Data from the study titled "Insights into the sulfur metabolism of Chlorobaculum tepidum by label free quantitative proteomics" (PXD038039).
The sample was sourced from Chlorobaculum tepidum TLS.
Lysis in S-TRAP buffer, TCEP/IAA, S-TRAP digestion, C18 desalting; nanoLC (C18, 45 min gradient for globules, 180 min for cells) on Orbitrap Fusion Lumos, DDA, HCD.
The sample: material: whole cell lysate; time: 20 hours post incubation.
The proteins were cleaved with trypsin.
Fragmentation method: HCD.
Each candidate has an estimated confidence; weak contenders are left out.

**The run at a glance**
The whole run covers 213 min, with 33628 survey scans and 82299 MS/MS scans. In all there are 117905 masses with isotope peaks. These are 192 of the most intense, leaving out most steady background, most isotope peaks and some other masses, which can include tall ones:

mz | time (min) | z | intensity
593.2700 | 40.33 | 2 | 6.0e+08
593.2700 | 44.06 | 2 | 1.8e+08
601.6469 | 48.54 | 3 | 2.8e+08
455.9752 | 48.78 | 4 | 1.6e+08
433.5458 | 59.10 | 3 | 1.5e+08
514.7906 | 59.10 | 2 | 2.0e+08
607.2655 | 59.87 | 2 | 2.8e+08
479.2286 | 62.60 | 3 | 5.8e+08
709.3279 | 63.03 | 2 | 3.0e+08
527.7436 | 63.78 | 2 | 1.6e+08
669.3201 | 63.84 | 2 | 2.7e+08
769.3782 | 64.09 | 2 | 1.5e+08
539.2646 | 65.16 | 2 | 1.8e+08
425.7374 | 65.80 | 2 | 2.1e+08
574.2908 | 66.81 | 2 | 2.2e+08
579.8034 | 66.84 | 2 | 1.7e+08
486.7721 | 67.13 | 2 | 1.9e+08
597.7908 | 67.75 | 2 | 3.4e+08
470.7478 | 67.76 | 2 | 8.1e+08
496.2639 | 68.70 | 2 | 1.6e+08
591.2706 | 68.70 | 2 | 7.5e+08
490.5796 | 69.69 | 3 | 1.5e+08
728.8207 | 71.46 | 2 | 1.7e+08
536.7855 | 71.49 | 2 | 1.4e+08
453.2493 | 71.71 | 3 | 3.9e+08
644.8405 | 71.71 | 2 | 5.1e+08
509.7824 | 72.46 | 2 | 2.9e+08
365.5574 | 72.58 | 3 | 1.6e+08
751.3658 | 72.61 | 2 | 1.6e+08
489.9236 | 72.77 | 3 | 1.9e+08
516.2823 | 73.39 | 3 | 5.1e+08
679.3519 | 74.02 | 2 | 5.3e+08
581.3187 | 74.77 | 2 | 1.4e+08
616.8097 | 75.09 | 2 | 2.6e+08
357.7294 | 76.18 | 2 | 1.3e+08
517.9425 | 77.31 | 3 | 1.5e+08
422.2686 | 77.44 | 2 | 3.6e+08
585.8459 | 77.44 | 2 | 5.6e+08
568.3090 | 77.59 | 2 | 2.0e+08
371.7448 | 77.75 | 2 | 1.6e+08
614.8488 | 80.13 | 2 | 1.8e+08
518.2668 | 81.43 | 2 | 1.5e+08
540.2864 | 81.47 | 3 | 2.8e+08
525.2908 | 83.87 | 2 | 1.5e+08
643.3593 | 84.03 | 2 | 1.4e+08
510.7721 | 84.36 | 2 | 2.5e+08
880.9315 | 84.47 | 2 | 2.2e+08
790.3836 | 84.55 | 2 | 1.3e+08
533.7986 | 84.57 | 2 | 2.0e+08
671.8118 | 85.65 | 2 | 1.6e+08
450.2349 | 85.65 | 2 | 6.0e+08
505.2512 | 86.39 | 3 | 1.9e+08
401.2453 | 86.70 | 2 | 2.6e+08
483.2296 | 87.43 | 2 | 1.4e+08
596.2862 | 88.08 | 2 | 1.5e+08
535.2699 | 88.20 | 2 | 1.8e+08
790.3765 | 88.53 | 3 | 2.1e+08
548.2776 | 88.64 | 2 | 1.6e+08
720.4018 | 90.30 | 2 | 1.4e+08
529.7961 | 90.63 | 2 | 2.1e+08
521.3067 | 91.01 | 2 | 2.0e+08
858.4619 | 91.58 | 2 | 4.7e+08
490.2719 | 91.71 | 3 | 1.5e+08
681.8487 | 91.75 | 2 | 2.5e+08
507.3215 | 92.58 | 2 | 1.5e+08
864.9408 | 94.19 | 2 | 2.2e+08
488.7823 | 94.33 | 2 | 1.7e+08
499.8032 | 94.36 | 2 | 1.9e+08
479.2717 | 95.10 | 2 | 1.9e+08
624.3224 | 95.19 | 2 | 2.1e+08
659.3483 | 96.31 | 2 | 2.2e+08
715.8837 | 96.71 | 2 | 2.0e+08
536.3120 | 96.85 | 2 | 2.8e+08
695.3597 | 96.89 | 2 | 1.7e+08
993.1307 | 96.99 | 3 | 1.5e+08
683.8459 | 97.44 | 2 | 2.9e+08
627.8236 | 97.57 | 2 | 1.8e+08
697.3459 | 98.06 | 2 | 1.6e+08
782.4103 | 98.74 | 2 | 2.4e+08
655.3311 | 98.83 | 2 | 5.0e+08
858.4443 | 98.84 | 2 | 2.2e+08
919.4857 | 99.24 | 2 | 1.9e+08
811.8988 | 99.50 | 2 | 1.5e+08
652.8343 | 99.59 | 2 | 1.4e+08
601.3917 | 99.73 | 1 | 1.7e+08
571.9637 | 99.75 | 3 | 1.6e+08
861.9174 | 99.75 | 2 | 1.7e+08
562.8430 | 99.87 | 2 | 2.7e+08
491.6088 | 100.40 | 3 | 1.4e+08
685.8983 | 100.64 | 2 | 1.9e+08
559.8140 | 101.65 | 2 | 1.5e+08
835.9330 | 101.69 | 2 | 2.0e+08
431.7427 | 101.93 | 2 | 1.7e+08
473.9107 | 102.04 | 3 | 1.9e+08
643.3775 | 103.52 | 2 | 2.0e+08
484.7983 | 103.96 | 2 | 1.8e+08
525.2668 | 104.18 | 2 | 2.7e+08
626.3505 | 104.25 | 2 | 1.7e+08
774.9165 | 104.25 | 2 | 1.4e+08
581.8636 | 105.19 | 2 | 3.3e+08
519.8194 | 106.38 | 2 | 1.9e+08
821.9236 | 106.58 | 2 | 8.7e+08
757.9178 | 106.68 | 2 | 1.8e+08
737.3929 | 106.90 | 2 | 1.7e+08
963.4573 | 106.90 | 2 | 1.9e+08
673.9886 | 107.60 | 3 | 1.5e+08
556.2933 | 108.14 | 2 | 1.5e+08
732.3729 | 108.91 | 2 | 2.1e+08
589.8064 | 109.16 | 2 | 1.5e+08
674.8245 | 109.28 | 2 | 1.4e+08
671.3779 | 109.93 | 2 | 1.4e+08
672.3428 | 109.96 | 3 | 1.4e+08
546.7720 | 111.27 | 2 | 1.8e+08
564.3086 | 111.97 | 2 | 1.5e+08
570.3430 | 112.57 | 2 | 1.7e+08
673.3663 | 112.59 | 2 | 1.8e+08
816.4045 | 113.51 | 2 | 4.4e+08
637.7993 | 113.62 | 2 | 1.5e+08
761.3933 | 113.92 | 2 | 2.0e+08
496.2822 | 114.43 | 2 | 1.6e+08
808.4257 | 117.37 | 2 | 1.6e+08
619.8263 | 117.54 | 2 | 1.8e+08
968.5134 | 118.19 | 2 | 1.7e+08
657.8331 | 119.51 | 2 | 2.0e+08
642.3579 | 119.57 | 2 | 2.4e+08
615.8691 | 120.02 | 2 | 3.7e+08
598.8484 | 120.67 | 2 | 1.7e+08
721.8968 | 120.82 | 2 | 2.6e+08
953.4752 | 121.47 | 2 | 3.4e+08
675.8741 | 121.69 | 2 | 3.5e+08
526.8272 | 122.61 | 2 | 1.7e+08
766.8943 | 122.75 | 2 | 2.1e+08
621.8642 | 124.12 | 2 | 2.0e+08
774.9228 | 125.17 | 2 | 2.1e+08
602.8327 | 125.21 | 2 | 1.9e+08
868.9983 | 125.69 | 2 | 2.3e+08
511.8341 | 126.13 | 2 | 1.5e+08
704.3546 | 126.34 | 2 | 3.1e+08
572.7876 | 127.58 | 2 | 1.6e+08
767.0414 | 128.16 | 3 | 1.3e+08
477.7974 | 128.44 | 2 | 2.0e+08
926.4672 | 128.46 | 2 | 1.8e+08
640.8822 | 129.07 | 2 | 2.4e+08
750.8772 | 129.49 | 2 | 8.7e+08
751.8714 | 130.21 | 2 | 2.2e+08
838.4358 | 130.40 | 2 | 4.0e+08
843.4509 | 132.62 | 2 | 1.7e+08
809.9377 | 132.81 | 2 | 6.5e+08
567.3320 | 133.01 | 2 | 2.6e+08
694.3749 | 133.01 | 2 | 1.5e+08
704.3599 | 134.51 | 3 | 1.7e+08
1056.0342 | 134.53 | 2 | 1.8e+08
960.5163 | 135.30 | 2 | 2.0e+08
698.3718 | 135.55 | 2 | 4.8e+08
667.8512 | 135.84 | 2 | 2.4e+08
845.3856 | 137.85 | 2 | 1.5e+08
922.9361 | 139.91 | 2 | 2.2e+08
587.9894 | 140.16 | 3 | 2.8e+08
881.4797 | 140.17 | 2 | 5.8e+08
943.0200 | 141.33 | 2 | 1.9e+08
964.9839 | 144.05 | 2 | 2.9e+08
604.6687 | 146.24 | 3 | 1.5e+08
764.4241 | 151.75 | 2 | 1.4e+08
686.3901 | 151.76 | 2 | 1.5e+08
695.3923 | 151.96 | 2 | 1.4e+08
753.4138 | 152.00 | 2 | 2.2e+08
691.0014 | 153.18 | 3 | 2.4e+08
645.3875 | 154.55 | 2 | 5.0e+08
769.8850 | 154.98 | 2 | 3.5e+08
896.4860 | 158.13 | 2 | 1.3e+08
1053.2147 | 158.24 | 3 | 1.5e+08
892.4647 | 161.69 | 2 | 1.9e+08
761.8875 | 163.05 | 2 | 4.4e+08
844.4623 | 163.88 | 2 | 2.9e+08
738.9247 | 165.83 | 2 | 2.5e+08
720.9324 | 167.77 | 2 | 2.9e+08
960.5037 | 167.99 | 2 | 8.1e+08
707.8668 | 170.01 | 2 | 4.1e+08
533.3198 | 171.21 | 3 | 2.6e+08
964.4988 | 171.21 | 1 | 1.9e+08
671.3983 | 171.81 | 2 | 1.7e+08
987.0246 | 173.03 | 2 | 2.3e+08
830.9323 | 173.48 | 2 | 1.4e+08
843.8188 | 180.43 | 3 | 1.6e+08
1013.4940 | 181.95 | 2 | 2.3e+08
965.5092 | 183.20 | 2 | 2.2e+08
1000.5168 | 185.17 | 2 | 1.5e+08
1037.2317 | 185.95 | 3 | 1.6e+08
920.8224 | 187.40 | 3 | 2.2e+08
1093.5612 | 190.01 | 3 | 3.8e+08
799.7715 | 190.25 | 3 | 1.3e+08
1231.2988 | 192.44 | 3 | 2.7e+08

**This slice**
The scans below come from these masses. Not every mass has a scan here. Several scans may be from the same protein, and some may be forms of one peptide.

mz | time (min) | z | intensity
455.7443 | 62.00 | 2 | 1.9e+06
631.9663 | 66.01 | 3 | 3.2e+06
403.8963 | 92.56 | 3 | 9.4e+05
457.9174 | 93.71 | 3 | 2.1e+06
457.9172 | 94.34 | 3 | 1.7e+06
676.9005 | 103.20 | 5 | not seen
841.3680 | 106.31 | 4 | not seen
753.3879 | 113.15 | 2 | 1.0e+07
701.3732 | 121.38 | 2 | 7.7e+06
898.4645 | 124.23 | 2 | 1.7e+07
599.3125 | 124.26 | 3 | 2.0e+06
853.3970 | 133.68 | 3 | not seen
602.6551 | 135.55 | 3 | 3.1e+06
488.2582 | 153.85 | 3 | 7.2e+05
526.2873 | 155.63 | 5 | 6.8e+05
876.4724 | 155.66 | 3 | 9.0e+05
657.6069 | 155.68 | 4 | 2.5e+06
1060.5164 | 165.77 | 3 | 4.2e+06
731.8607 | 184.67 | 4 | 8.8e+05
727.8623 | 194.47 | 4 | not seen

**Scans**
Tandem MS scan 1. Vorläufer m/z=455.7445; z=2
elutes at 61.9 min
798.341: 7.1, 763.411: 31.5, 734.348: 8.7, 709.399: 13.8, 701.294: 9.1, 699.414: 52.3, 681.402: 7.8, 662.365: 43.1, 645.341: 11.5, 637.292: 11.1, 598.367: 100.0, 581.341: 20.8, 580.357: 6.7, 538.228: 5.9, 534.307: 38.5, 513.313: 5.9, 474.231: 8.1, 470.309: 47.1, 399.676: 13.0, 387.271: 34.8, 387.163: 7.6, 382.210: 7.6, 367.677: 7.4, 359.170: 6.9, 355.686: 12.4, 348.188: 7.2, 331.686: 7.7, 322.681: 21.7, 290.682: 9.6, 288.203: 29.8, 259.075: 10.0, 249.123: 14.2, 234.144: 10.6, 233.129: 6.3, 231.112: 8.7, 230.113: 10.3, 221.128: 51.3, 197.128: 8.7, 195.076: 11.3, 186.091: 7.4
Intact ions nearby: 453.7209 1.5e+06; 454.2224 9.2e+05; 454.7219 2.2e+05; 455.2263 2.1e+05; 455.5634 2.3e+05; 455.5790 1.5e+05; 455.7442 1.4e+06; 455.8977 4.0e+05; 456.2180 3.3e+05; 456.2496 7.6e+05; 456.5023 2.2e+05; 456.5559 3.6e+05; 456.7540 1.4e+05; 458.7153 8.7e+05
Ranking:
- FTQM[+15.9949]VIR | almost certain
Source protein: Hydrolase, haloacid dehalogenase-like family (CT1315, Q8KCU5)
Fragment ions:
798.341: 7.1 = none, 763.411: 31.5 = y6, 734.348: 8.7 = none, 709.399: 13.8 = none, 701.294: 9.1 = none, 699.414: 52.3 = y6-64, 681.402: 7.8 = none, 662.365: 43.1 = y5, 645.341: 11.5 = y5-17, 637.292: 11.1 = none, 598.367: 100.0 = y5-64, 581.341: 20.8 = none, 580.357: 6.7 = none, 538.228: 5.9 = none, 534.307: 38.5 = y4, 513.313: 5.9 = none, 474.231: 8.1 = none, 470.309: 47.1 = y4-64, 399.676: 13.0 = none, 387.271: 34.8 = y3, 387.163: 7.6 = none, 382.210: 7.6 = y6(2+), 367.677: 7.4 = none, 359.170: 6.9 = b3-18, 355.686: 12.4 = none, 348.188: 7.2 = none, 331.686: 7.7 = y5(2+), 322.681: 21.7 = none, 290.682: 9.6 = none, 288.203: 29.8 = y2, 259.075: 10.0 = none, 249.123: 14.2 = b2, 234.144: 10.6 = none, 233.129: 6.3 = none, 231.112: 8.7 = b2-18, 230.113: 10.3 = none, 221.128: 51.3 = a2, 197.128: 8.7 = none, 195.076: 11.3 = none, 186.091: 7.4 = none

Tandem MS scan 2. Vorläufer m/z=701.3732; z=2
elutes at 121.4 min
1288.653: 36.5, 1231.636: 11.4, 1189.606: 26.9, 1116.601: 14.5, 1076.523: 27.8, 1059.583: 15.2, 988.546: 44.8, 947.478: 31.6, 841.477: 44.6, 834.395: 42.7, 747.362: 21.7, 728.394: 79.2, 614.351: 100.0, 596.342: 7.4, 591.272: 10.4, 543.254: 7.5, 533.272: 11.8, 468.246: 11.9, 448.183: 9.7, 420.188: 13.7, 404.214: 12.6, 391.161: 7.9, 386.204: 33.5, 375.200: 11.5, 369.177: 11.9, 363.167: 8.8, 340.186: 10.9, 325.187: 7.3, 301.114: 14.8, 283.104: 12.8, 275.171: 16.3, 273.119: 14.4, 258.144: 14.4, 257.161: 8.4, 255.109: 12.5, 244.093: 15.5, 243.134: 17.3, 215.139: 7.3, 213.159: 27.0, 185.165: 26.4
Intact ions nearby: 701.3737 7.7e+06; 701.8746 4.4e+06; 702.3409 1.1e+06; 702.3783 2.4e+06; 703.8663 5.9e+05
Ranking:
- IGN[+0.9840]GAFINPLEQK | almost certain
Source protein: Hydrolase, haloacid dehalogenase-like family (CT1315, Q8KCU5)
Fragment ions:
1288.653: 36.5 = y12, 1231.636: 11.4 = y11, 1189.606: 26.9 = none, 1116.601: 14.5 = y10, 1076.523: 27.8 = none, 1059.583: 15.2 = y9, 988.546: 44.8 = y8, 947.478: 31.6 = none, 841.477: 44.6 = y7, 834.395: 42.7 = none, 747.362: 21.7 = none, 728.394: 79.2 = y6, 614.351: 100.0 = y5, 596.342: 7.4 = y5-18, 591.272: 10.4 = none, 543.254: 7.5 = b6-18, 533.272: 11.8 = none, 468.246: 11.9 = internal PLEQ, 448.183: 9.7 = none, 420.188: 13.7 = none, 404.214: 12.6 = y3, 391.161: 7.9 = internal N[+0.9840]GAF, 386.204: 33.5 = y3-18, 375.200: 11.5 = internal FIN, 369.177: 11.9 = none, 363.167: 8.8 = none, 340.186: 10.9 = internal PLE, 325.187: 7.3 = internal INP, 301.114: 14.8 = internal GN[+0.9840]GA, 283.104: 12.8 = none, 275.171: 16.3 = y2, 273.119: 14.4 = none, 258.144: 14.4 = a3, 257.161: 8.4 = y2-18, 255.109: 12.5 = none, 244.093: 15.5 = internal N[+0.9840]GA, 243.134: 17.3 = internal LE, 215.139: 7.3 = internal LE-28, 213.159: 27.0 = none, 185.165: 26.4 = none

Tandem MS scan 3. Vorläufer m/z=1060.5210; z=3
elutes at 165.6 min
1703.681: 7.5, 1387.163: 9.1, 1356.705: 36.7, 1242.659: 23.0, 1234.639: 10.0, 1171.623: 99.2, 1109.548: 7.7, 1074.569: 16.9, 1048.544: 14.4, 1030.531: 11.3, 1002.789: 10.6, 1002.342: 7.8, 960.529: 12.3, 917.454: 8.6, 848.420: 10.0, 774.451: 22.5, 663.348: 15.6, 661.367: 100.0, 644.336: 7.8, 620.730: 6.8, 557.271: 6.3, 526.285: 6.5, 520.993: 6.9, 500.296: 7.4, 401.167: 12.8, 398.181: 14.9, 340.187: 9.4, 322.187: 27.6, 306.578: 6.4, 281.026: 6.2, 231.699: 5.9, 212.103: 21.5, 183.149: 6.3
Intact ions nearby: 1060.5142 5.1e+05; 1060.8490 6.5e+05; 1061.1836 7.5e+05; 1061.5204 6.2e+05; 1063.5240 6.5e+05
Ranking:
- LPSEVHGQTVWNNDM[+15.9949]VNAPNWLPIEFR | almost certain
Source protein: Hydrolase, haloacid dehalogenase-like family (CT1315, Q8KCU5)
Fragment ions:
1703.681: 7.5 = none, 1387.163: 9.1 = none, 1356.705: 36.7 = y11, 1242.659: 23.0 = y10, 1234.639: 10.0 = none, 1171.623: 99.2 = y9, 1109.548: 7.7 = none, 1074.569: 16.9 = y8, 1048.544: 14.4 = b10, 1030.531: 11.3 = b10-18, 1002.789: 10.6 = none, 1002.342: 7.8 = none, 960.529: 12.3 = y7, 917.454: 8.6 = none, 848.420: 10.0 = b8, 774.451: 22.5 = y6, 663.348: 15.6 = b6, 661.367: 100.0 = y5, 644.336: 7.8 = y5-17, 620.730: 6.8 = none, 557.271: 6.3 = none, 526.285: 6.5 = b5, 520.993: 6.9 = none, 500.296: 7.4 = none, 401.167: 12.8 = none, 398.181: 14.9 = internal PNW, 340.187: 9.4 = internal PIE, 322.187: 27.6 = y2, 306.578: 6.4 = none, 281.026: 6.2 = none, 231.699: 5.9 = none, 212.103: 21.5 = internal PN, 183.149: 6.3 = a2

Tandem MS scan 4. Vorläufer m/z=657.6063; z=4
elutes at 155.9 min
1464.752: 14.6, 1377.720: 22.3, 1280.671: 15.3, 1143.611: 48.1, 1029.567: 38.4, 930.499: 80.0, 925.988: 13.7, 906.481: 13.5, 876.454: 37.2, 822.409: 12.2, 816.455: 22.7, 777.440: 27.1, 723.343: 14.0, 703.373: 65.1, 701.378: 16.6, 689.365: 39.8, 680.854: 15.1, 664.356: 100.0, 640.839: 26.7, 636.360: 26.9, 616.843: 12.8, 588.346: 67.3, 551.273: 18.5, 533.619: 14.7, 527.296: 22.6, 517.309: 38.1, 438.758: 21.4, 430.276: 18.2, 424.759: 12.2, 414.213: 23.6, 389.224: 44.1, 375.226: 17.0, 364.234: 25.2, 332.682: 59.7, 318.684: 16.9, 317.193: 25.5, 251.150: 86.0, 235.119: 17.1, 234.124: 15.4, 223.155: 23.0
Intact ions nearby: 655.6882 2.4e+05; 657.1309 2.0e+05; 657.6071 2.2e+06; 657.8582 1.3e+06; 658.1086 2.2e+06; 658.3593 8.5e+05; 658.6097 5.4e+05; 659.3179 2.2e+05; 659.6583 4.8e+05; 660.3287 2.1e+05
Ranking:
- LHIYHLVSTVSPHNVNIDASIAAR | almost certain
Source protein: Hydrolase, haloacid dehalogenase-like family (CT1315, Q8KCU5)
Fragment ions:
1464.752: 14.6 = y14, 1377.720: 22.3 = y13, 1280.671: 15.3 = y12, 1143.611: 48.1 = y11, 1029.567: 38.4 = y10, 930.499: 80.0 = y9, 925.988: 13.7 = y18(2+), 906.481: 13.5 = b16(2+), 876.454: 37.2 = y17(2+), 822.409: 12.2 = none, 816.455: 22.7 = y8, 777.440: 27.1 = b6, 723.343: 14.0 = none, 703.373: 65.1 = y7, 701.378: 16.6 = none, 689.365: 39.8 = y13(2+), 680.854: 15.1 = y13-17(2+), 664.356: 100.0 = b5, 640.839: 26.7 = y12(2+), 636.360: 26.9 = a5, 616.843: 12.8 = b11-18(2+), 588.346: 67.3 = y6, 551.273: 18.5 = internal HIYH, 533.619: 14.7 = b14(3+), 527.296: 22.6 = b4, 517.309: 38.1 = y5, 438.758: 21.4 = b7(2+), 430.276: 18.2 = y4, 424.759: 12.2 = none, 414.213: 23.6 = internal HIY, 389.224: 44.1 = b6(2+), 375.226: 17.0 = none, 364.234: 25.2 = b3, 332.682: 59.7 = b5(2+), 318.684: 16.9 = none, 317.193: 25.5 = y3, 251.150: 86.0 = b2, 235.119: 17.1 = internal PH, 234.124: 15.4 = none, 223.155: 23.0 = a2

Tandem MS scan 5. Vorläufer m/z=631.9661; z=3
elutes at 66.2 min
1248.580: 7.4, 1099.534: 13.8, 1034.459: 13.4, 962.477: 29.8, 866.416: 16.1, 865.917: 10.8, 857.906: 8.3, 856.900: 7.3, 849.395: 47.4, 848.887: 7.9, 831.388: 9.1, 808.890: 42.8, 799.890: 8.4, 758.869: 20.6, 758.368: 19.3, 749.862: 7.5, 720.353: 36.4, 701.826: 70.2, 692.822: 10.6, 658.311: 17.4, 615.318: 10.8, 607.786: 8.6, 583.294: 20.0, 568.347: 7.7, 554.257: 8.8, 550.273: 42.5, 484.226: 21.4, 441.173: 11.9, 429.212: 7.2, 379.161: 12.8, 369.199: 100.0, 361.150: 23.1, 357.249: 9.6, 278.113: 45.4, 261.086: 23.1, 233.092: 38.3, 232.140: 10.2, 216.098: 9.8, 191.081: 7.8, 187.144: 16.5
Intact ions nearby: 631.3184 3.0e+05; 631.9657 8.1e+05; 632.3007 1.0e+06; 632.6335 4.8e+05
Ranking:
- YNTLSTDHLEHVDHGR | almost certain
Source protein: Hydrolase, haloacid dehalogenase-like family (CT1315, Q8KCU5)
Fragment ions:
1248.580: 7.4 = none, 1099.534: 13.8 = y9, 1034.459: 13.4 = none, 962.477: 29.8 = y8, 866.416: 16.1 = y15(2+) isotope, 865.917: 10.8 = y15(2+), 857.906: 8.3 = none, 856.900: 7.3 = y15-18(2+), 849.395: 47.4 = y7, 848.887: 7.9 = none, 831.388: 9.1 = y7-18, 808.890: 42.8 = y14(2+), 799.890: 8.4 = y14-18(2+), 758.869: 20.6 = y13(2+) isotope, 758.368: 19.3 = y13(2+), 749.862: 7.5 = none, 720.353: 36.4 = y6, 701.826: 70.2 = y12(2+), 692.822: 10.6 = y12-18(2+), 658.311: 17.4 = y11(2+), 615.318: 10.8 = none, 607.786: 8.6 = y10(2+), 583.294: 20.0 = y5, 568.347: 7.7 = none, 554.257: 8.8 = none, 550.273: 42.5 = y9(2+), 484.226: 21.4 = y4, 441.173: 11.9 = internal STDH, 429.212: 7.2 = none, 379.161: 12.8 = b3, 369.199: 100.0 = y3, 361.150: 23.1 = b3-18, 357.249: 9.6 = none, 278.113: 45.4 = b2, 261.086: 23.1 = b2-17, 233.092: 38.3 = none, 232.140: 10.2 = y2, 216.098: 9.8 = internal NT, 191.081: 7.8 = none, 187.144: 16.5 = none

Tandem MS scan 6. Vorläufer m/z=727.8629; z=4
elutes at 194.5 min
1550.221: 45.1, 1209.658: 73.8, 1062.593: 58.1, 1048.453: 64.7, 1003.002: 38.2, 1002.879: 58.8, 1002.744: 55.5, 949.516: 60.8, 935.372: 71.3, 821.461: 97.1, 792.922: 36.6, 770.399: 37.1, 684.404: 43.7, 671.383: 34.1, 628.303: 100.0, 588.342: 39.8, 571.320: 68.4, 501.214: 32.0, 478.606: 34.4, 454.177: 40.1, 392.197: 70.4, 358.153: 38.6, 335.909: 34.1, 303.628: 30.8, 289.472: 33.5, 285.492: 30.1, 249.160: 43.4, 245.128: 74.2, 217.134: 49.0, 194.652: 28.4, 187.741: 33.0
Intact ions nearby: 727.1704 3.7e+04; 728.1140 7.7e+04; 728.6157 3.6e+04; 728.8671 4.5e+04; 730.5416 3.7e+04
Ranking:
- GHYFWDEIYIMPFFIQHLPEVAR | highly likely
Source protein: Hydrolase, haloacid dehalogenase-like family (CT1315, Q8KCU5)
Fragment ions:
1550.221: 45.1 = none, 1209.658: 73.8 = y10, 1062.593: 58.1 = y9, 1048.453: 64.7 = b8, 1003.002: 38.2 = none, 1002.879: 58.8 = none, 1002.744: 55.5 = none, 949.516: 60.8 = y8, 935.372: 71.3 = b7, 821.461: 97.1 = y7, 792.922: 36.6 = y13(2+), 770.399: 37.1 = internal PFFIQH, 684.404: 43.7 = y6, 671.383: 34.1 = none, 628.303: 100.0 = none, 588.342: 39.8 = none, 571.320: 68.4 = y5, 501.214: 32.0 = none, 478.606: 34.4 = none, 454.177: 40.1 = none, 392.197: 70.4 = internal PFF, 358.153: 38.6 = b3, 335.909: 34.1 = none, 303.628: 30.8 = none, 289.472: 33.5 = none, 285.492: 30.1 = none, 249.160: 43.4 = none, 245.128: 74.2 = none, 217.134: 49.0 = none, 194.652: 28.4 = none, 187.741: 33.0 = none

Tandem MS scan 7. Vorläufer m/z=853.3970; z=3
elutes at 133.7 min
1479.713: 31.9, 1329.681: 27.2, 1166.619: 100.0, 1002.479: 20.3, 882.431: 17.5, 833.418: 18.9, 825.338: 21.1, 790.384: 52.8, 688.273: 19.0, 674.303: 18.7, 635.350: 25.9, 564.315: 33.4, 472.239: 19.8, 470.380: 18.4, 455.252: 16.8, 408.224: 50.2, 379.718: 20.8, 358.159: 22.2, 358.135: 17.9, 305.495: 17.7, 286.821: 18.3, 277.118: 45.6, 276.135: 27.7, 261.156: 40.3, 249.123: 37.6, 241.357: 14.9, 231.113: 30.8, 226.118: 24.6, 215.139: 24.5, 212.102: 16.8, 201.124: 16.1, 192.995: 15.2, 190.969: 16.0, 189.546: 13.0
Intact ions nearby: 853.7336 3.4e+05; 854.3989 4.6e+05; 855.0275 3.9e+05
Ranking:
- GAFESGM[+15.9949]TSAHHYPGTYLAGVFNK | highly likely
Source protein: Hydrolase, haloacid dehalogenase-like family (CT1315, Q8KCU5)
Fragment ions:
1479.713: 31.9 = none, 1329.681: 27.2 = y12, 1166.619: 100.0 = y11, 1002.479: 20.3 = none, 882.431: 17.5 = none, 833.418: 18.9 = none, 825.338: 21.1 = none, 790.384: 52.8 = none, 688.273: 19.0 = none, 674.303: 18.7 = none, 635.350: 25.9 = y6, 564.315: 33.4 = y5, 472.239: 19.8 = none, 470.380: 18.4 = none, 455.252: 16.8 = none, 408.224: 50.2 = y3, 379.718: 20.8 = none, 358.159: 22.2 = none, 358.135: 17.9 = none, 305.495: 17.7 = none, 286.821: 18.3 = none, 277.118: 45.6 = none, 276.135: 27.7 = b3, 261.156: 40.3 = y2, 249.123: 37.6 = none, 241.357: 14.9 = none, 231.113: 30.8 = none, 226.118: 24.6 = none, 215.139: 24.5 = none, 212.102: 16.8 = none, 201.124: 16.1 = none, 192.995: 15.2 = none, 190.969: 16.0 = none, 189.546: 13.0 = none

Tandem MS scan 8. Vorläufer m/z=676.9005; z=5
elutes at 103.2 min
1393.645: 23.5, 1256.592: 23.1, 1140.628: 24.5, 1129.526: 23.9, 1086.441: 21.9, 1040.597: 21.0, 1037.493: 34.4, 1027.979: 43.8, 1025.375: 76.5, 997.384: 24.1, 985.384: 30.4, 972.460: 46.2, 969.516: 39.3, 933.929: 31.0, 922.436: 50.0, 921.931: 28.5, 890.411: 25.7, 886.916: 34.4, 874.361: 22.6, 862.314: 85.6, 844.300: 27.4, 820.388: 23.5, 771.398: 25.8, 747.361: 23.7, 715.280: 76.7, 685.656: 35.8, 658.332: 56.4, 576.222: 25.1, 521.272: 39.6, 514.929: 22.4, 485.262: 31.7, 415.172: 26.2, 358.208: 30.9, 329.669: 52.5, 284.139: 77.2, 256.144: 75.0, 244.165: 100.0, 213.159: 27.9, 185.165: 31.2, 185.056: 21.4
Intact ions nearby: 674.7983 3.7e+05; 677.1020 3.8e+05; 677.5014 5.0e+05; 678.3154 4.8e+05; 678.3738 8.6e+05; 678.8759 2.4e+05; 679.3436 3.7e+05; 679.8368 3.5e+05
Ranking:
- DNGYHGAM[+15.9949]YPWQTADDGREETPTIHYNPK selected as M+1 | highly likely
Source protein: Hydrolase, haloacid dehalogenase-like family (CT1315, Q8KCU5)
Fragment ions:
1393.645: 23.5 = none, 1256.592: 23.1 = none, 1140.628: 24.5 = none, 1129.526: 23.9 = y19(2+), 1086.441: 21.9 = none, 1040.597: 21.0 = none, 1037.493: 34.4 = none, 1027.979: 43.8 = y18-17(2+), 1025.375: 76.5 = b9, 997.384: 24.1 = a9, 985.384: 30.4 = none, 972.460: 46.2 = y17(2+), 969.516: 39.3 = y8, 933.929: 31.0 = none, 922.436: 50.0 = y16(2+) isotope, 921.931: 28.5 = y16(2+), 890.411: 25.7 = none, 886.916: 34.4 = none, 874.361: 22.6 = none, 862.314: 85.6 = b8, 844.300: 27.4 = b8-18, 820.388: 23.5 = y14-17(2+), 771.398: 25.8 = none, 747.361: 23.7 = none, 715.280: 76.7 = b7, 685.656: 35.8 = none, 658.332: 56.4 = y5, 576.222: 25.1 = none, 521.272: 39.6 = y4, 514.929: 22.4 = none, 485.262: 31.7 = y8(2+), 415.172: 26.2 = internal HYN, 358.208: 30.9 = y3, 329.669: 52.5 = y5(2+), 284.139: 77.2 = internal PW, 256.144: 75.0 = internal PW-28, 244.165: 100.0 = y2, 213.159: 27.9 = none, 185.165: 31.2 = none, 185.056: 21.4 = none

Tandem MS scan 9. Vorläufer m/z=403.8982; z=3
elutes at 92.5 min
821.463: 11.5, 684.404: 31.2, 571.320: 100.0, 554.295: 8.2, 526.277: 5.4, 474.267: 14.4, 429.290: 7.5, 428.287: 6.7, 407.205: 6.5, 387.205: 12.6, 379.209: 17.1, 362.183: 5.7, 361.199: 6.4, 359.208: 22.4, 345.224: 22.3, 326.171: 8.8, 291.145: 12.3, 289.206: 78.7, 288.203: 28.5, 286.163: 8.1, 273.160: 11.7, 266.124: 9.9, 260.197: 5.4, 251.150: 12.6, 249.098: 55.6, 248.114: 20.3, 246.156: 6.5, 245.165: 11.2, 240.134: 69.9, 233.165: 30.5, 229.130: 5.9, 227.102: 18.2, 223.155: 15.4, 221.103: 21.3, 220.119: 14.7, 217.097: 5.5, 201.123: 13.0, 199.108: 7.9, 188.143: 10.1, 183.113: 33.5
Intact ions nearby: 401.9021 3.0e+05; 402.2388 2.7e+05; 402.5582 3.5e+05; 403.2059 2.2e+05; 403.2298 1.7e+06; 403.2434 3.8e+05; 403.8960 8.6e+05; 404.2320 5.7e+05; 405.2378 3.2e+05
Against scan 6, this peptide measures about 1698.75 Da lighter. The peaks in common include that scan's y5, y6 and y7.
Ranking:
- FIQHLPEVAR | highly likely
Source protein: Hydrolase, haloacid dehalogenase-like family (CT1315, Q8KCU5)
Fragment ions:
821.463: 11.5 = y7, 684.404: 31.2 = y6, 571.320: 100.0 = y5, 554.295: 8.2 = y5-17, 526.277: 5.4 = b4, 474.267: 14.4 = y4, 429.290: 7.5 = none, 428.287: 6.7 = none, 407.205: 6.5 = none, 387.205: 12.6 = none, 379.209: 17.1 = internal IQH, 362.183: 5.7 = none, 361.199: 6.4 = none, 359.208: 22.4 = none, 345.224: 22.3 = y3, 326.171: 8.8 = internal PEV, 291.145: 12.3 = none, 289.206: 78.7 = none, 288.203: 28.5 = none, 286.163: 8.1 = y5(2+), 273.160: 11.7 = none, 266.124: 9.9 = none, 260.197: 5.4 = none, 251.150: 12.6 = none, 249.098: 55.6 = none, 248.114: 20.3 = none, 246.156: 6.5 = y2, 245.165: 11.2 = none, 240.134: 69.9 = none, 233.165: 30.5 = a2, 229.130: 5.9 = y2-17, 227.102: 18.2 = none, 223.155: 15.4 = none, 221.103: 21.3 = none, 220.119: 14.7 = none, 217.097: 5.5 = none, 201.123: 13.0 = none, 199.108: 7.9 = none, 188.143: 10.1 = none, 183.113: 33.5 = none

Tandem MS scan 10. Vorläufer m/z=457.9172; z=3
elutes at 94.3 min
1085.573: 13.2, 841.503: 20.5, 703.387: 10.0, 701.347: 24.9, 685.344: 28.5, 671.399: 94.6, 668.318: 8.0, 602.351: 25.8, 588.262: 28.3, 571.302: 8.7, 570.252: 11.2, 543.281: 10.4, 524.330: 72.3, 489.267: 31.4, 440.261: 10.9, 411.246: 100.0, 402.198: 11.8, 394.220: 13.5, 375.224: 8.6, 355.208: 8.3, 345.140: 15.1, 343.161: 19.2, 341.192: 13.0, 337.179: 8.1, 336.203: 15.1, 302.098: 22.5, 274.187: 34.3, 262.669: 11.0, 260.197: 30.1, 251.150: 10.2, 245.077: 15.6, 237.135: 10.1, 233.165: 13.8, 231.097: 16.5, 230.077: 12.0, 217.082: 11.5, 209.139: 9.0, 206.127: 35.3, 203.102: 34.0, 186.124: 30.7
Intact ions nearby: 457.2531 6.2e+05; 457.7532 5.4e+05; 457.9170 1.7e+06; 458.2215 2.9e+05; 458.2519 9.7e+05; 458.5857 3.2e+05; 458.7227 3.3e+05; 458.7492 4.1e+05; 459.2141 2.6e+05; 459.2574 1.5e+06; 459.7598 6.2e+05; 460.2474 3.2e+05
Ranking:
- TGKDEGIFLHVR | almost certain
Source protein: Hydrolase, haloacid dehalogenase-like family (CT1315, Q8KCU5)
Fragment ions:
1085.573: 13.2 = y9, 841.503: 20.5 = y7, 703.387: 10.0 = none, 701.347: 24.9 = b7, 685.344: 28.5 = none, 671.399: 94.6 = y5, 668.318: 8.0 = none, 602.351: 25.8 = none, 588.262: 28.3 = b6, 571.302: 8.7 = none, 570.252: 11.2 = b6-18, 543.281: 10.4 = none, 524.330: 72.3 = y4, 489.267: 31.4 = none, 440.261: 10.9 = none, 411.246: 100.0 = y3, 402.198: 11.8 = b4, 394.220: 13.5 = y3-17, 375.224: 8.6 = none, 355.208: 8.3 = none, 345.140: 15.1 = none, 343.161: 19.2 = none, 341.192: 13.0 = none, 337.179: 8.1 = none, 336.203: 15.1 = y5(2+), 302.098: 22.5 = internal DEG, 274.187: 34.3 = y2, 262.669: 11.0 = y4(2+), 260.197: 30.1 = none, 251.150: 10.2 = internal LH, 245.077: 15.6 = internal DE, 237.135: 10.1 = internal HV, 233.165: 13.8 = none, 231.097: 16.5 = none, 230.077: 12.0 = none, 217.082: 11.5 = internal DE-28, 209.139: 9.0 = internal HV-28, 206.127: 35.3 = y3(2+), 203.102: 34.0 = none, 186.124: 30.7 = internal GK

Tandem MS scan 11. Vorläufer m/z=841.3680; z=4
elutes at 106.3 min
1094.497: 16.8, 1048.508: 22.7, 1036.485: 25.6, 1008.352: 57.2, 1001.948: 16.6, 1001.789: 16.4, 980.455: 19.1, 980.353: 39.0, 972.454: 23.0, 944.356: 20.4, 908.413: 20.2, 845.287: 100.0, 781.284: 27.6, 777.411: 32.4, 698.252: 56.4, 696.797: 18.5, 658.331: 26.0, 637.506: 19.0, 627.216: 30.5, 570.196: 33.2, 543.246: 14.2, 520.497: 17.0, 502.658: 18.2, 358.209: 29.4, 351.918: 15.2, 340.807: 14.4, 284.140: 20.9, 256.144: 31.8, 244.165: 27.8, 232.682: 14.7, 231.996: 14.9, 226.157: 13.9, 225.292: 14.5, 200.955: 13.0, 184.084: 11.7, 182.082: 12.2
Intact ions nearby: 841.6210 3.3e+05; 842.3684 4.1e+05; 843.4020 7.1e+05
Ranking:
- DN[-17.0265]GYHGAM[+15.9949]YPWQTADDGREETPTIHYNPK | less likely
Source protein: Hydrolase, haloacid dehalogenase-like family (CT1315, Q8KCU5), if the peptide is right
Fragment ions:
1094.497: 16.8 = none, 1048.508: 22.7 = none, 1036.485: 25.6 = y18(2+), 1008.352: 57.2 = b9, 1001.948: 16.6 = none, 1001.789: 16.4 = none, 980.455: 19.1 = none, 980.353: 39.0 = a9, 972.454: 23.0 = y17(2+), 944.356: 20.4 = b9-64, 908.413: 20.2 = none, 845.287: 100.0 = b8, 781.284: 27.6 = b8-64, 777.411: 32.4 = none, 698.252: 56.4 = b7, 696.797: 18.5 = none, 658.331: 26.0 = y5, 637.506: 19.0 = none, 627.216: 30.5 = b6, 570.196: 33.2 = b5, 543.246: 14.2 = none, 520.497: 17.0 = none, 502.658: 18.2 = none, 358.209: 29.4 = y3, 351.918: 15.2 = none, 340.807: 14.4 = none, 284.140: 20.9 = internal PW, 256.144: 31.8 = internal PW-28, 244.165: 27.8 = y2, 232.682: 14.7 = none, 231.996: 14.9 = none, 226.157: 13.9 = y2-18, 225.292: 14.5 = none, 200.955: 13.0 = none, 184.084: 11.7 = none, 182.082: 12.2 = none

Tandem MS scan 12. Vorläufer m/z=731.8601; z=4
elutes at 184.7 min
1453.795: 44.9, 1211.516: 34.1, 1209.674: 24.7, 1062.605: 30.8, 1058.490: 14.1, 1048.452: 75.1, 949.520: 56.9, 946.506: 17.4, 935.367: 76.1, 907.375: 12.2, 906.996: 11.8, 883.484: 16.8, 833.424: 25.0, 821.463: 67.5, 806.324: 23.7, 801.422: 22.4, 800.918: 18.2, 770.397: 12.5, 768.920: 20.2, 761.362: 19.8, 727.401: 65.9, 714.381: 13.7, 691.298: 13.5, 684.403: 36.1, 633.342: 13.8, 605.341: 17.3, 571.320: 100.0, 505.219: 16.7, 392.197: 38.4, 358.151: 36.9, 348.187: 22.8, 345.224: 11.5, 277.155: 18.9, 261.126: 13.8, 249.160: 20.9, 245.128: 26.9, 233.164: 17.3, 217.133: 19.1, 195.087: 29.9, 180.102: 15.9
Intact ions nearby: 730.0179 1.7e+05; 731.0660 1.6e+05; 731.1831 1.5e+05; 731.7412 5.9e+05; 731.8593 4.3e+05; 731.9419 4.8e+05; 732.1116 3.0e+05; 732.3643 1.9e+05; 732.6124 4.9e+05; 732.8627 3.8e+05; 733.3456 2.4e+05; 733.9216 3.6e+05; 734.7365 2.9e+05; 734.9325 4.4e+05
Relative to scan 6, this peptide measures about 15.99 Da heavier. Recurring here: scan 6's b7, b8, y5, y6, y7, y8, y9 and y10. Shifted by that mass, divided by the ion's charge: that scan's y13(2+) to 800.918.
Ranking:
- GHYFWDEIYIM[+15.9949]PFFIQHLPEVAR | almost certain
Source protein: Hydrolase, haloacid dehalogenase-like family (CT1315, Q8KCU5)
Fragment ions:
1453.795: 44.9 = y12, 1211.516: 34.1 = b9, 1209.674: 24.7 = y10, 1062.605: 30.8 = y9, 1058.490: 14.1 = none, 1048.452: 75.1 = b8, 949.520: 56.9 = y8, 946.506: 17.4 = none, 935.367: 76.1 = b7, 907.375: 12.2 = a7, 906.996: 11.8 = none, 883.484: 16.8 = none, 833.424: 25.0 = none, 821.463: 67.5 = y7, 806.324: 23.7 = b6, 801.422: 22.4 = y13(2+) isotope, 800.918: 18.2 = y13(2+), 770.397: 12.5 = internal PFFIQH, 768.920: 20.2 = y13-64(2+), 761.362: 19.8 = none, 727.401: 65.9 = y12(2+), 714.381: 13.7 = none, 691.298: 13.5 = b5, 684.403: 36.1 = y6, 633.342: 13.8 = internal PFFIQ, 605.341: 17.3 = y10(2+), 571.320: 100.0 = y5, 505.219: 16.7 = b4, 392.197: 38.4 = internal PFF, 358.151: 36.9 = b3, 348.187: 22.8 = none, 345.224: 11.5 = y3, 277.155: 18.9 = y5-18(2+), 261.126: 13.8 = internal IM[+15.9949], 249.160: 20.9 = none, 245.128: 26.9 = internal PF, 233.164: 17.3 = none, 217.133: 19.1 = internal PF-28, 195.087: 29.9 = b2, 180.102: 15.9 = none

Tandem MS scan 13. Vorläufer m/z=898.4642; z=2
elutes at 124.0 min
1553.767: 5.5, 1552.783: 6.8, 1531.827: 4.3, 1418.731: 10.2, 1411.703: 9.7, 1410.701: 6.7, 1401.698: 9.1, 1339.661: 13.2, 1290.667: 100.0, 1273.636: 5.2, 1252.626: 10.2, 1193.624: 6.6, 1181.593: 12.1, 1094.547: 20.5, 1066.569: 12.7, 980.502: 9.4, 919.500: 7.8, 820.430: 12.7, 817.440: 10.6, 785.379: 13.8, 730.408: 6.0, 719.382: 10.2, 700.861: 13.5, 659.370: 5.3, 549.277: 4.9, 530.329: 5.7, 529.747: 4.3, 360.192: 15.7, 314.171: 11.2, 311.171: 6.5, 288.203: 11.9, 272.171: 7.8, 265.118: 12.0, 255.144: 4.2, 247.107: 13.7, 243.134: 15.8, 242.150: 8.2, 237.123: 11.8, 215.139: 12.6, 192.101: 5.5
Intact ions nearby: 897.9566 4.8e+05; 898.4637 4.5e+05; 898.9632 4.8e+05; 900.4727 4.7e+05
Ranking:
- YTIQPVNYSAEIEIR | almost certain
Source protein: Hydrolase, haloacid dehalogenase-like family (CT1315, Q8KCU5)
Fragment ions:
1553.767: 5.5 = none, 1552.783: 6.8 = none, 1531.827: 4.3 = none, 1418.731: 10.2 = y12, 1411.703: 9.7 = none, 1410.701: 6.7 = none, 1401.698: 9.1 = y12-17, 1339.661: 13.2 = none, 1290.667: 100.0 = y11, 1273.636: 5.2 = y11-17, 1252.626: 10.2 = none, 1193.624: 6.6 = y10, 1181.593: 12.1 = none, 1094.547: 20.5 = y9, 1066.569: 12.7 = none, 980.502: 9.4 = y8, 919.500: 7.8 = none, 820.430: 12.7 = none, 817.440: 10.6 = y7, 785.379: 13.8 = none, 730.408: 6.0 = y6, 719.382: 10.2 = none, 700.861: 13.5 = y12-18(2+), 659.370: 5.3 = y5, 549.277: 4.9 = none, 530.329: 5.7 = y4, 529.747: 4.3 = none, 360.192: 15.7 = b3-18, 314.171: 11.2 = none, 311.171: 6.5 = internal PVN, 288.203: 11.9 = y2, 272.171: 7.8 = none, 265.118: 12.0 = b2, 255.144: 4.2 = none, 247.107: 13.7 = b2-18, 243.134: 15.8 = none, 242.150: 8.2 = internal IQ, 237.123: 11.8 = a2, 215.139: 12.6 = internal TI, 192.101: 5.5 = none
Probably co-isolated: IEAAASADFVTAVYNPR (2+), giving b2 243.134, y2 272.171, b3 314.171, y4 549.277, y6 719.382, y7 820.430, y8 919.500, y9 1066.569, y10 1181.593, y11 1252.626, y12 1339.661, y13 1410.701, y15 1552.783

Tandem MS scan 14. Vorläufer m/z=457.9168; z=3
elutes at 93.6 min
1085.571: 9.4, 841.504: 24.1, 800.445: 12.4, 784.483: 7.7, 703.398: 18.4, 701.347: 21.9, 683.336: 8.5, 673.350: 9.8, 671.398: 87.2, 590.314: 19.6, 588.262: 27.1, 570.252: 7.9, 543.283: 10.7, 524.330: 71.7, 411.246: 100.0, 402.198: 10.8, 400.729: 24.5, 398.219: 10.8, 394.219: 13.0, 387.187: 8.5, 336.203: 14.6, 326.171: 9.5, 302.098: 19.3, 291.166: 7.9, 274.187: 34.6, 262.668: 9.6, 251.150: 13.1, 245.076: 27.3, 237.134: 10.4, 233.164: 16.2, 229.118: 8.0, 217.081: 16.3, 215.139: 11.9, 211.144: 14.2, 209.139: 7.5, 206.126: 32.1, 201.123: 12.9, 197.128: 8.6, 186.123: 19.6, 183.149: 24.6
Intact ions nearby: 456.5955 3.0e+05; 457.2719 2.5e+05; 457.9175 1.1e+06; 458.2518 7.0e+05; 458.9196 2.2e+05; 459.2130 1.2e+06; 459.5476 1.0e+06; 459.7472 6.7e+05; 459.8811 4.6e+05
The same precursor as scan 10. Shared peaks include scan 10's y3, y3(2+), y4, y4(2+), y5, y5(2+), y7 and y9.
Ranking:
- TGKDEGIFLHVR | almost certain
Source protein: Hydrolase, haloacid dehalogenase-like family (CT1315, Q8KCU5)
Fragment ions:
1085.571: 9.4 = y9, 841.504: 24.1 = y7, 800.445: 12.4 = none, 784.483: 7.7 = y6, 703.398: 18.4 = none, 701.347: 21.9 = b7, 683.336: 8.5 = b7-18, 673.350: 9.8 = a7, 671.398: 87.2 = y5, 590.314: 19.6 = b11-18(2+), 588.262: 27.1 = b6, 570.252: 7.9 = b6-18, 543.283: 10.7 = none, 524.330: 71.7 = y4, 411.246: 100.0 = y3, 402.198: 10.8 = b4, 400.729: 24.5 = none, 398.219: 10.8 = internal FLH, 394.219: 13.0 = y3-17, 387.187: 8.5 = none, 336.203: 14.6 = y5(2+), 326.171: 9.5 = none, 302.098: 19.3 = internal DEG, 291.166: 7.9 = none, 274.187: 34.6 = y2, 262.668: 9.6 = y4(2+), 251.150: 13.1 = internal LH, 245.076: 27.3 = internal DE, 237.134: 10.4 = internal HV, 233.164: 16.2 = none, 229.118: 8.0 = none, 217.081: 16.3 = internal DE-28, 215.139: 11.9 = none, 211.144: 14.2 = none, 209.139: 7.5 = internal HV-28, 206.126: 32.1 = y3(2+), 201.123: 12.9 = none, 197.128: 8.6 = none, 186.123: 19.6 = internal GK, 183.149: 24.6 = none

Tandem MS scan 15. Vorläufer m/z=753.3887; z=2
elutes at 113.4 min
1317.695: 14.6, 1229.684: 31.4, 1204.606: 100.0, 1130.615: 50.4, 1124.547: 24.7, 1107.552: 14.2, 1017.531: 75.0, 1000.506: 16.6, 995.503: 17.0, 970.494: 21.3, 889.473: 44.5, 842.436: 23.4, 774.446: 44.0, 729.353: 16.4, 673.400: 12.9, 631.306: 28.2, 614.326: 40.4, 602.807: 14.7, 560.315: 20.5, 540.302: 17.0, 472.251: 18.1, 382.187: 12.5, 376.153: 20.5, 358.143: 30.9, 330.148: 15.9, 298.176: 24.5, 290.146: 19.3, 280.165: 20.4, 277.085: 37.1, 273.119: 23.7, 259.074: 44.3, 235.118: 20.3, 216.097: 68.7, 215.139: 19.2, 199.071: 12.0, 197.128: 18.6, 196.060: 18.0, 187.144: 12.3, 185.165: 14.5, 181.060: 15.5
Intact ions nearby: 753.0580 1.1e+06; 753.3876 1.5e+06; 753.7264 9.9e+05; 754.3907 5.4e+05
Ranking:
- EM[+15.9949]VIQDTLGNITR | almost certain
Source protein: Hydrolase, haloacid dehalogenase-like family (CT1315, Q8KCU5)
Fragment ions:
1317.695: 14.6 = none, 1229.684: 31.4 = y11, 1204.606: 100.0 = none, 1130.615: 50.4 = y10, 1124.547: 24.7 = none, 1107.552: 14.2 = none, 1017.531: 75.0 = y9, 1000.506: 16.6 = y9-17, 995.503: 17.0 = none, 970.494: 21.3 = none, 889.473: 44.5 = y8, 842.436: 23.4 = none, 774.446: 44.0 = y7, 729.353: 16.4 = none, 673.400: 12.9 = y6, 631.306: 28.2 = none, 614.326: 40.4 = none, 602.807: 14.7 = none, 560.315: 20.5 = y5, 540.302: 17.0 = none, 472.251: 18.1 = none, 382.187: 12.5 = none, 376.153: 20.5 = b3, 358.143: 30.9 = b3-18, 330.148: 15.9 = none, 298.176: 24.5 = none, 290.146: 19.3 = none, 280.165: 20.4 = none, 277.085: 37.1 = b2, 273.119: 23.7 = none, 259.074: 44.3 = b2-18, 235.118: 20.3 = none, 216.097: 68.7 = none, 215.139: 19.2 = none, 199.071: 12.0 = none, 197.128: 18.6 = none, 196.060: 18.0 = none, 187.144: 12.3 = none, 185.165: 14.5 = none, 181.060: 15.5 = none
Probably co-isolated: SQGQPVTIELPHQIDAAPAER (3+), giving b2 216.097, b3 273.119, y4 472.251, y6 614.326, y7 729.353, y8 842.436, y9 970.494, y10 1107.552, y11 1204.606, y12 1317.695

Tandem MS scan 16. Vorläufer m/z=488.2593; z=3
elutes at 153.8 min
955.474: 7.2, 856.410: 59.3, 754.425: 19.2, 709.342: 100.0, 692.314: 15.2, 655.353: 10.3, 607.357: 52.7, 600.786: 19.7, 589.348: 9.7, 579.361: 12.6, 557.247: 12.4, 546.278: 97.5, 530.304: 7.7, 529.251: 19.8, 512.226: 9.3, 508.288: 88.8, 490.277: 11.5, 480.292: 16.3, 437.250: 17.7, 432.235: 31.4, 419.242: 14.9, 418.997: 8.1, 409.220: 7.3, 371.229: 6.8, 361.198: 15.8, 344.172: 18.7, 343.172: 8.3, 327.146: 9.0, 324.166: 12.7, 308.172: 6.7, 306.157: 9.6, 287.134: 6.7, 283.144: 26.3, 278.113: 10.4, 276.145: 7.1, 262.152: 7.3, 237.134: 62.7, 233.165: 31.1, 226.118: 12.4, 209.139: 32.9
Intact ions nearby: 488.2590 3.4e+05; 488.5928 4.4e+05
Ranking:
- HVSIAVFYNAWR | almost certain
Source protein: Hydrolase, haloacid dehalogenase-like family (CT1315, Q8KCU5)
Fragment ions:
955.474: 7.2 = y7, 856.410: 59.3 = y6, 754.425: 19.2 = b7, 709.342: 100.0 = y5, 692.314: 15.2 = y5-17, 655.353: 10.3 = none, 607.357: 52.7 = b6, 600.786: 19.7 = none, 589.348: 9.7 = b6-18, 579.361: 12.6 = a6, 557.247: 12.4 = none, 546.278: 97.5 = y4, 530.304: 7.7 = none, 529.251: 19.8 = y4-17, 512.226: 9.3 = none, 508.288: 88.8 = b5, 490.277: 11.5 = b5-18, 480.292: 16.3 = a5, 437.250: 17.7 = b4, 432.235: 31.4 = y3, 419.242: 14.9 = b4-18, 418.997: 8.1 = none, 409.220: 7.3 = none, 371.229: 6.8 = internal VSIA, 361.198: 15.8 = y2, 344.172: 18.7 = y2-17, 343.172: 8.3 = none, 327.146: 9.0 = none, 324.166: 12.7 = b3, 308.172: 6.7 = none, 306.157: 9.6 = b3-18, 287.134: 6.7 = none, 283.144: 26.3 = none, 278.113: 10.4 = internal YN, 276.145: 7.1 = none, 262.152: 7.3 = none, 237.134: 62.7 = b2, 233.165: 31.1 = none, 226.118: 12.4 = none, 209.139: 32.9 = a2

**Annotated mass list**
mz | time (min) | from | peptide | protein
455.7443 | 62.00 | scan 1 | FTQM[+15.9949]VIR | Hydrolase, haloacid dehalogenase-like family (Q8KCU5)
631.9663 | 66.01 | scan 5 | YNTLSTDHLEHVDHGR | Hydrolase, haloacid dehalogenase-like family (Q8KCU5)
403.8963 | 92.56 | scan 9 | FIQHLPEVAR | Hydrolase, haloacid dehalogenase-like family (Q8KCU5)
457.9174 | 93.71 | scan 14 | TGKDEGIFLHVR | Hydrolase, haloacid dehalogenase-like family (Q8KCU5)
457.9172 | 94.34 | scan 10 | TGKDEGIFLHVR | Hydrolase, haloacid dehalogenase-like family (Q8KCU5)
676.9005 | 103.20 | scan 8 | DNGYHGAM[+15.9949]YPWQTADDGREETPTIHYNPK selected as M+1 | Hydrolase, haloacid dehalogenase-like family (Q8KCU5)
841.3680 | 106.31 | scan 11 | DN[-17.0265]GYHGAM[+15.9949]YPWQTADDGREETPTIHYNPK (only a guess) | Hydrolase, haloacid dehalogenase-like family (Q8KCU5), if the peptide is right
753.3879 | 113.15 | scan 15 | EM[+15.9949]VIQDTLGNITR | Hydrolase, haloacid dehalogenase-like family (Q8KCU5)
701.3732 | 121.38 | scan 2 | IGN[+0.9840]GAFINPLEQK | Hydrolase, haloacid dehalogenase-like family (Q8KCU5)
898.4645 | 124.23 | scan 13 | YTIQPVNYSAEIEIR | Hydrolase, haloacid dehalogenase-like family (Q8KCU5)
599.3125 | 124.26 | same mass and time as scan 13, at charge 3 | YTIQPVNYSAEIEIR | Hydrolase, haloacid dehalogenase-like family (Q8KCU5)
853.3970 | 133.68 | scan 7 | GAFESGM[+15.9949]TSAHHYPGTYLAGVFNK | Hydrolase, haloacid dehalogenase-like family (Q8KCU5)
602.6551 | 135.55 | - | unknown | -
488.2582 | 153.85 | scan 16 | HVSIAVFYNAWR | Hydrolase, haloacid dehalogenase-like family (Q8KCU5)
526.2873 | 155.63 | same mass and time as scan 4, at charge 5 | LHIYHLVSTVSPHNVNIDASIAAR | Hydrolase, haloacid dehalogenase-like family (Q8KCU5)
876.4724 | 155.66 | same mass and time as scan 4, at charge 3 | LHIYHLVSTVSPHNVNIDASIAAR | Hydrolase, haloacid dehalogenase-like family (Q8KCU5)
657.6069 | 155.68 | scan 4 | LHIYHLVSTVSPHNVNIDASIAAR | Hydrolase, haloacid dehalogenase-like family (Q8KCU5)
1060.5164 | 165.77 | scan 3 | LPSEVHGQTVWNNDM[+15.9949]VNAPNWLPIEFR | Hydrolase, haloacid dehalogenase-like family (Q8KCU5)
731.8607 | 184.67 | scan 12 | GHYFWDEIYIM[+15.9949]PFFIQHLPEVAR | Hydrolase, haloacid dehalogenase-like family (Q8KCU5)
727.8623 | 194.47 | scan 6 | GHYFWDEIYIMPFFIQHLPEVAR | Hydrolase, haloacid dehalogenase-like family (Q8KCU5)

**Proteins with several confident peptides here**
- Scans 1, 2, 3, 4, 5, 6, 7, 8, 9, 10, 12, 13, 14, 15 and 16: 13 peptides of Hydrolase, haloacid dehalogenase-like family (CT1315, Q8KCU5). These scans cover residues 288-351, 369-381, 400-414, 429-456, 567-597, 606-628, 647-675 and 689-700 of its 1057 residues. Scan 11 may belong here too.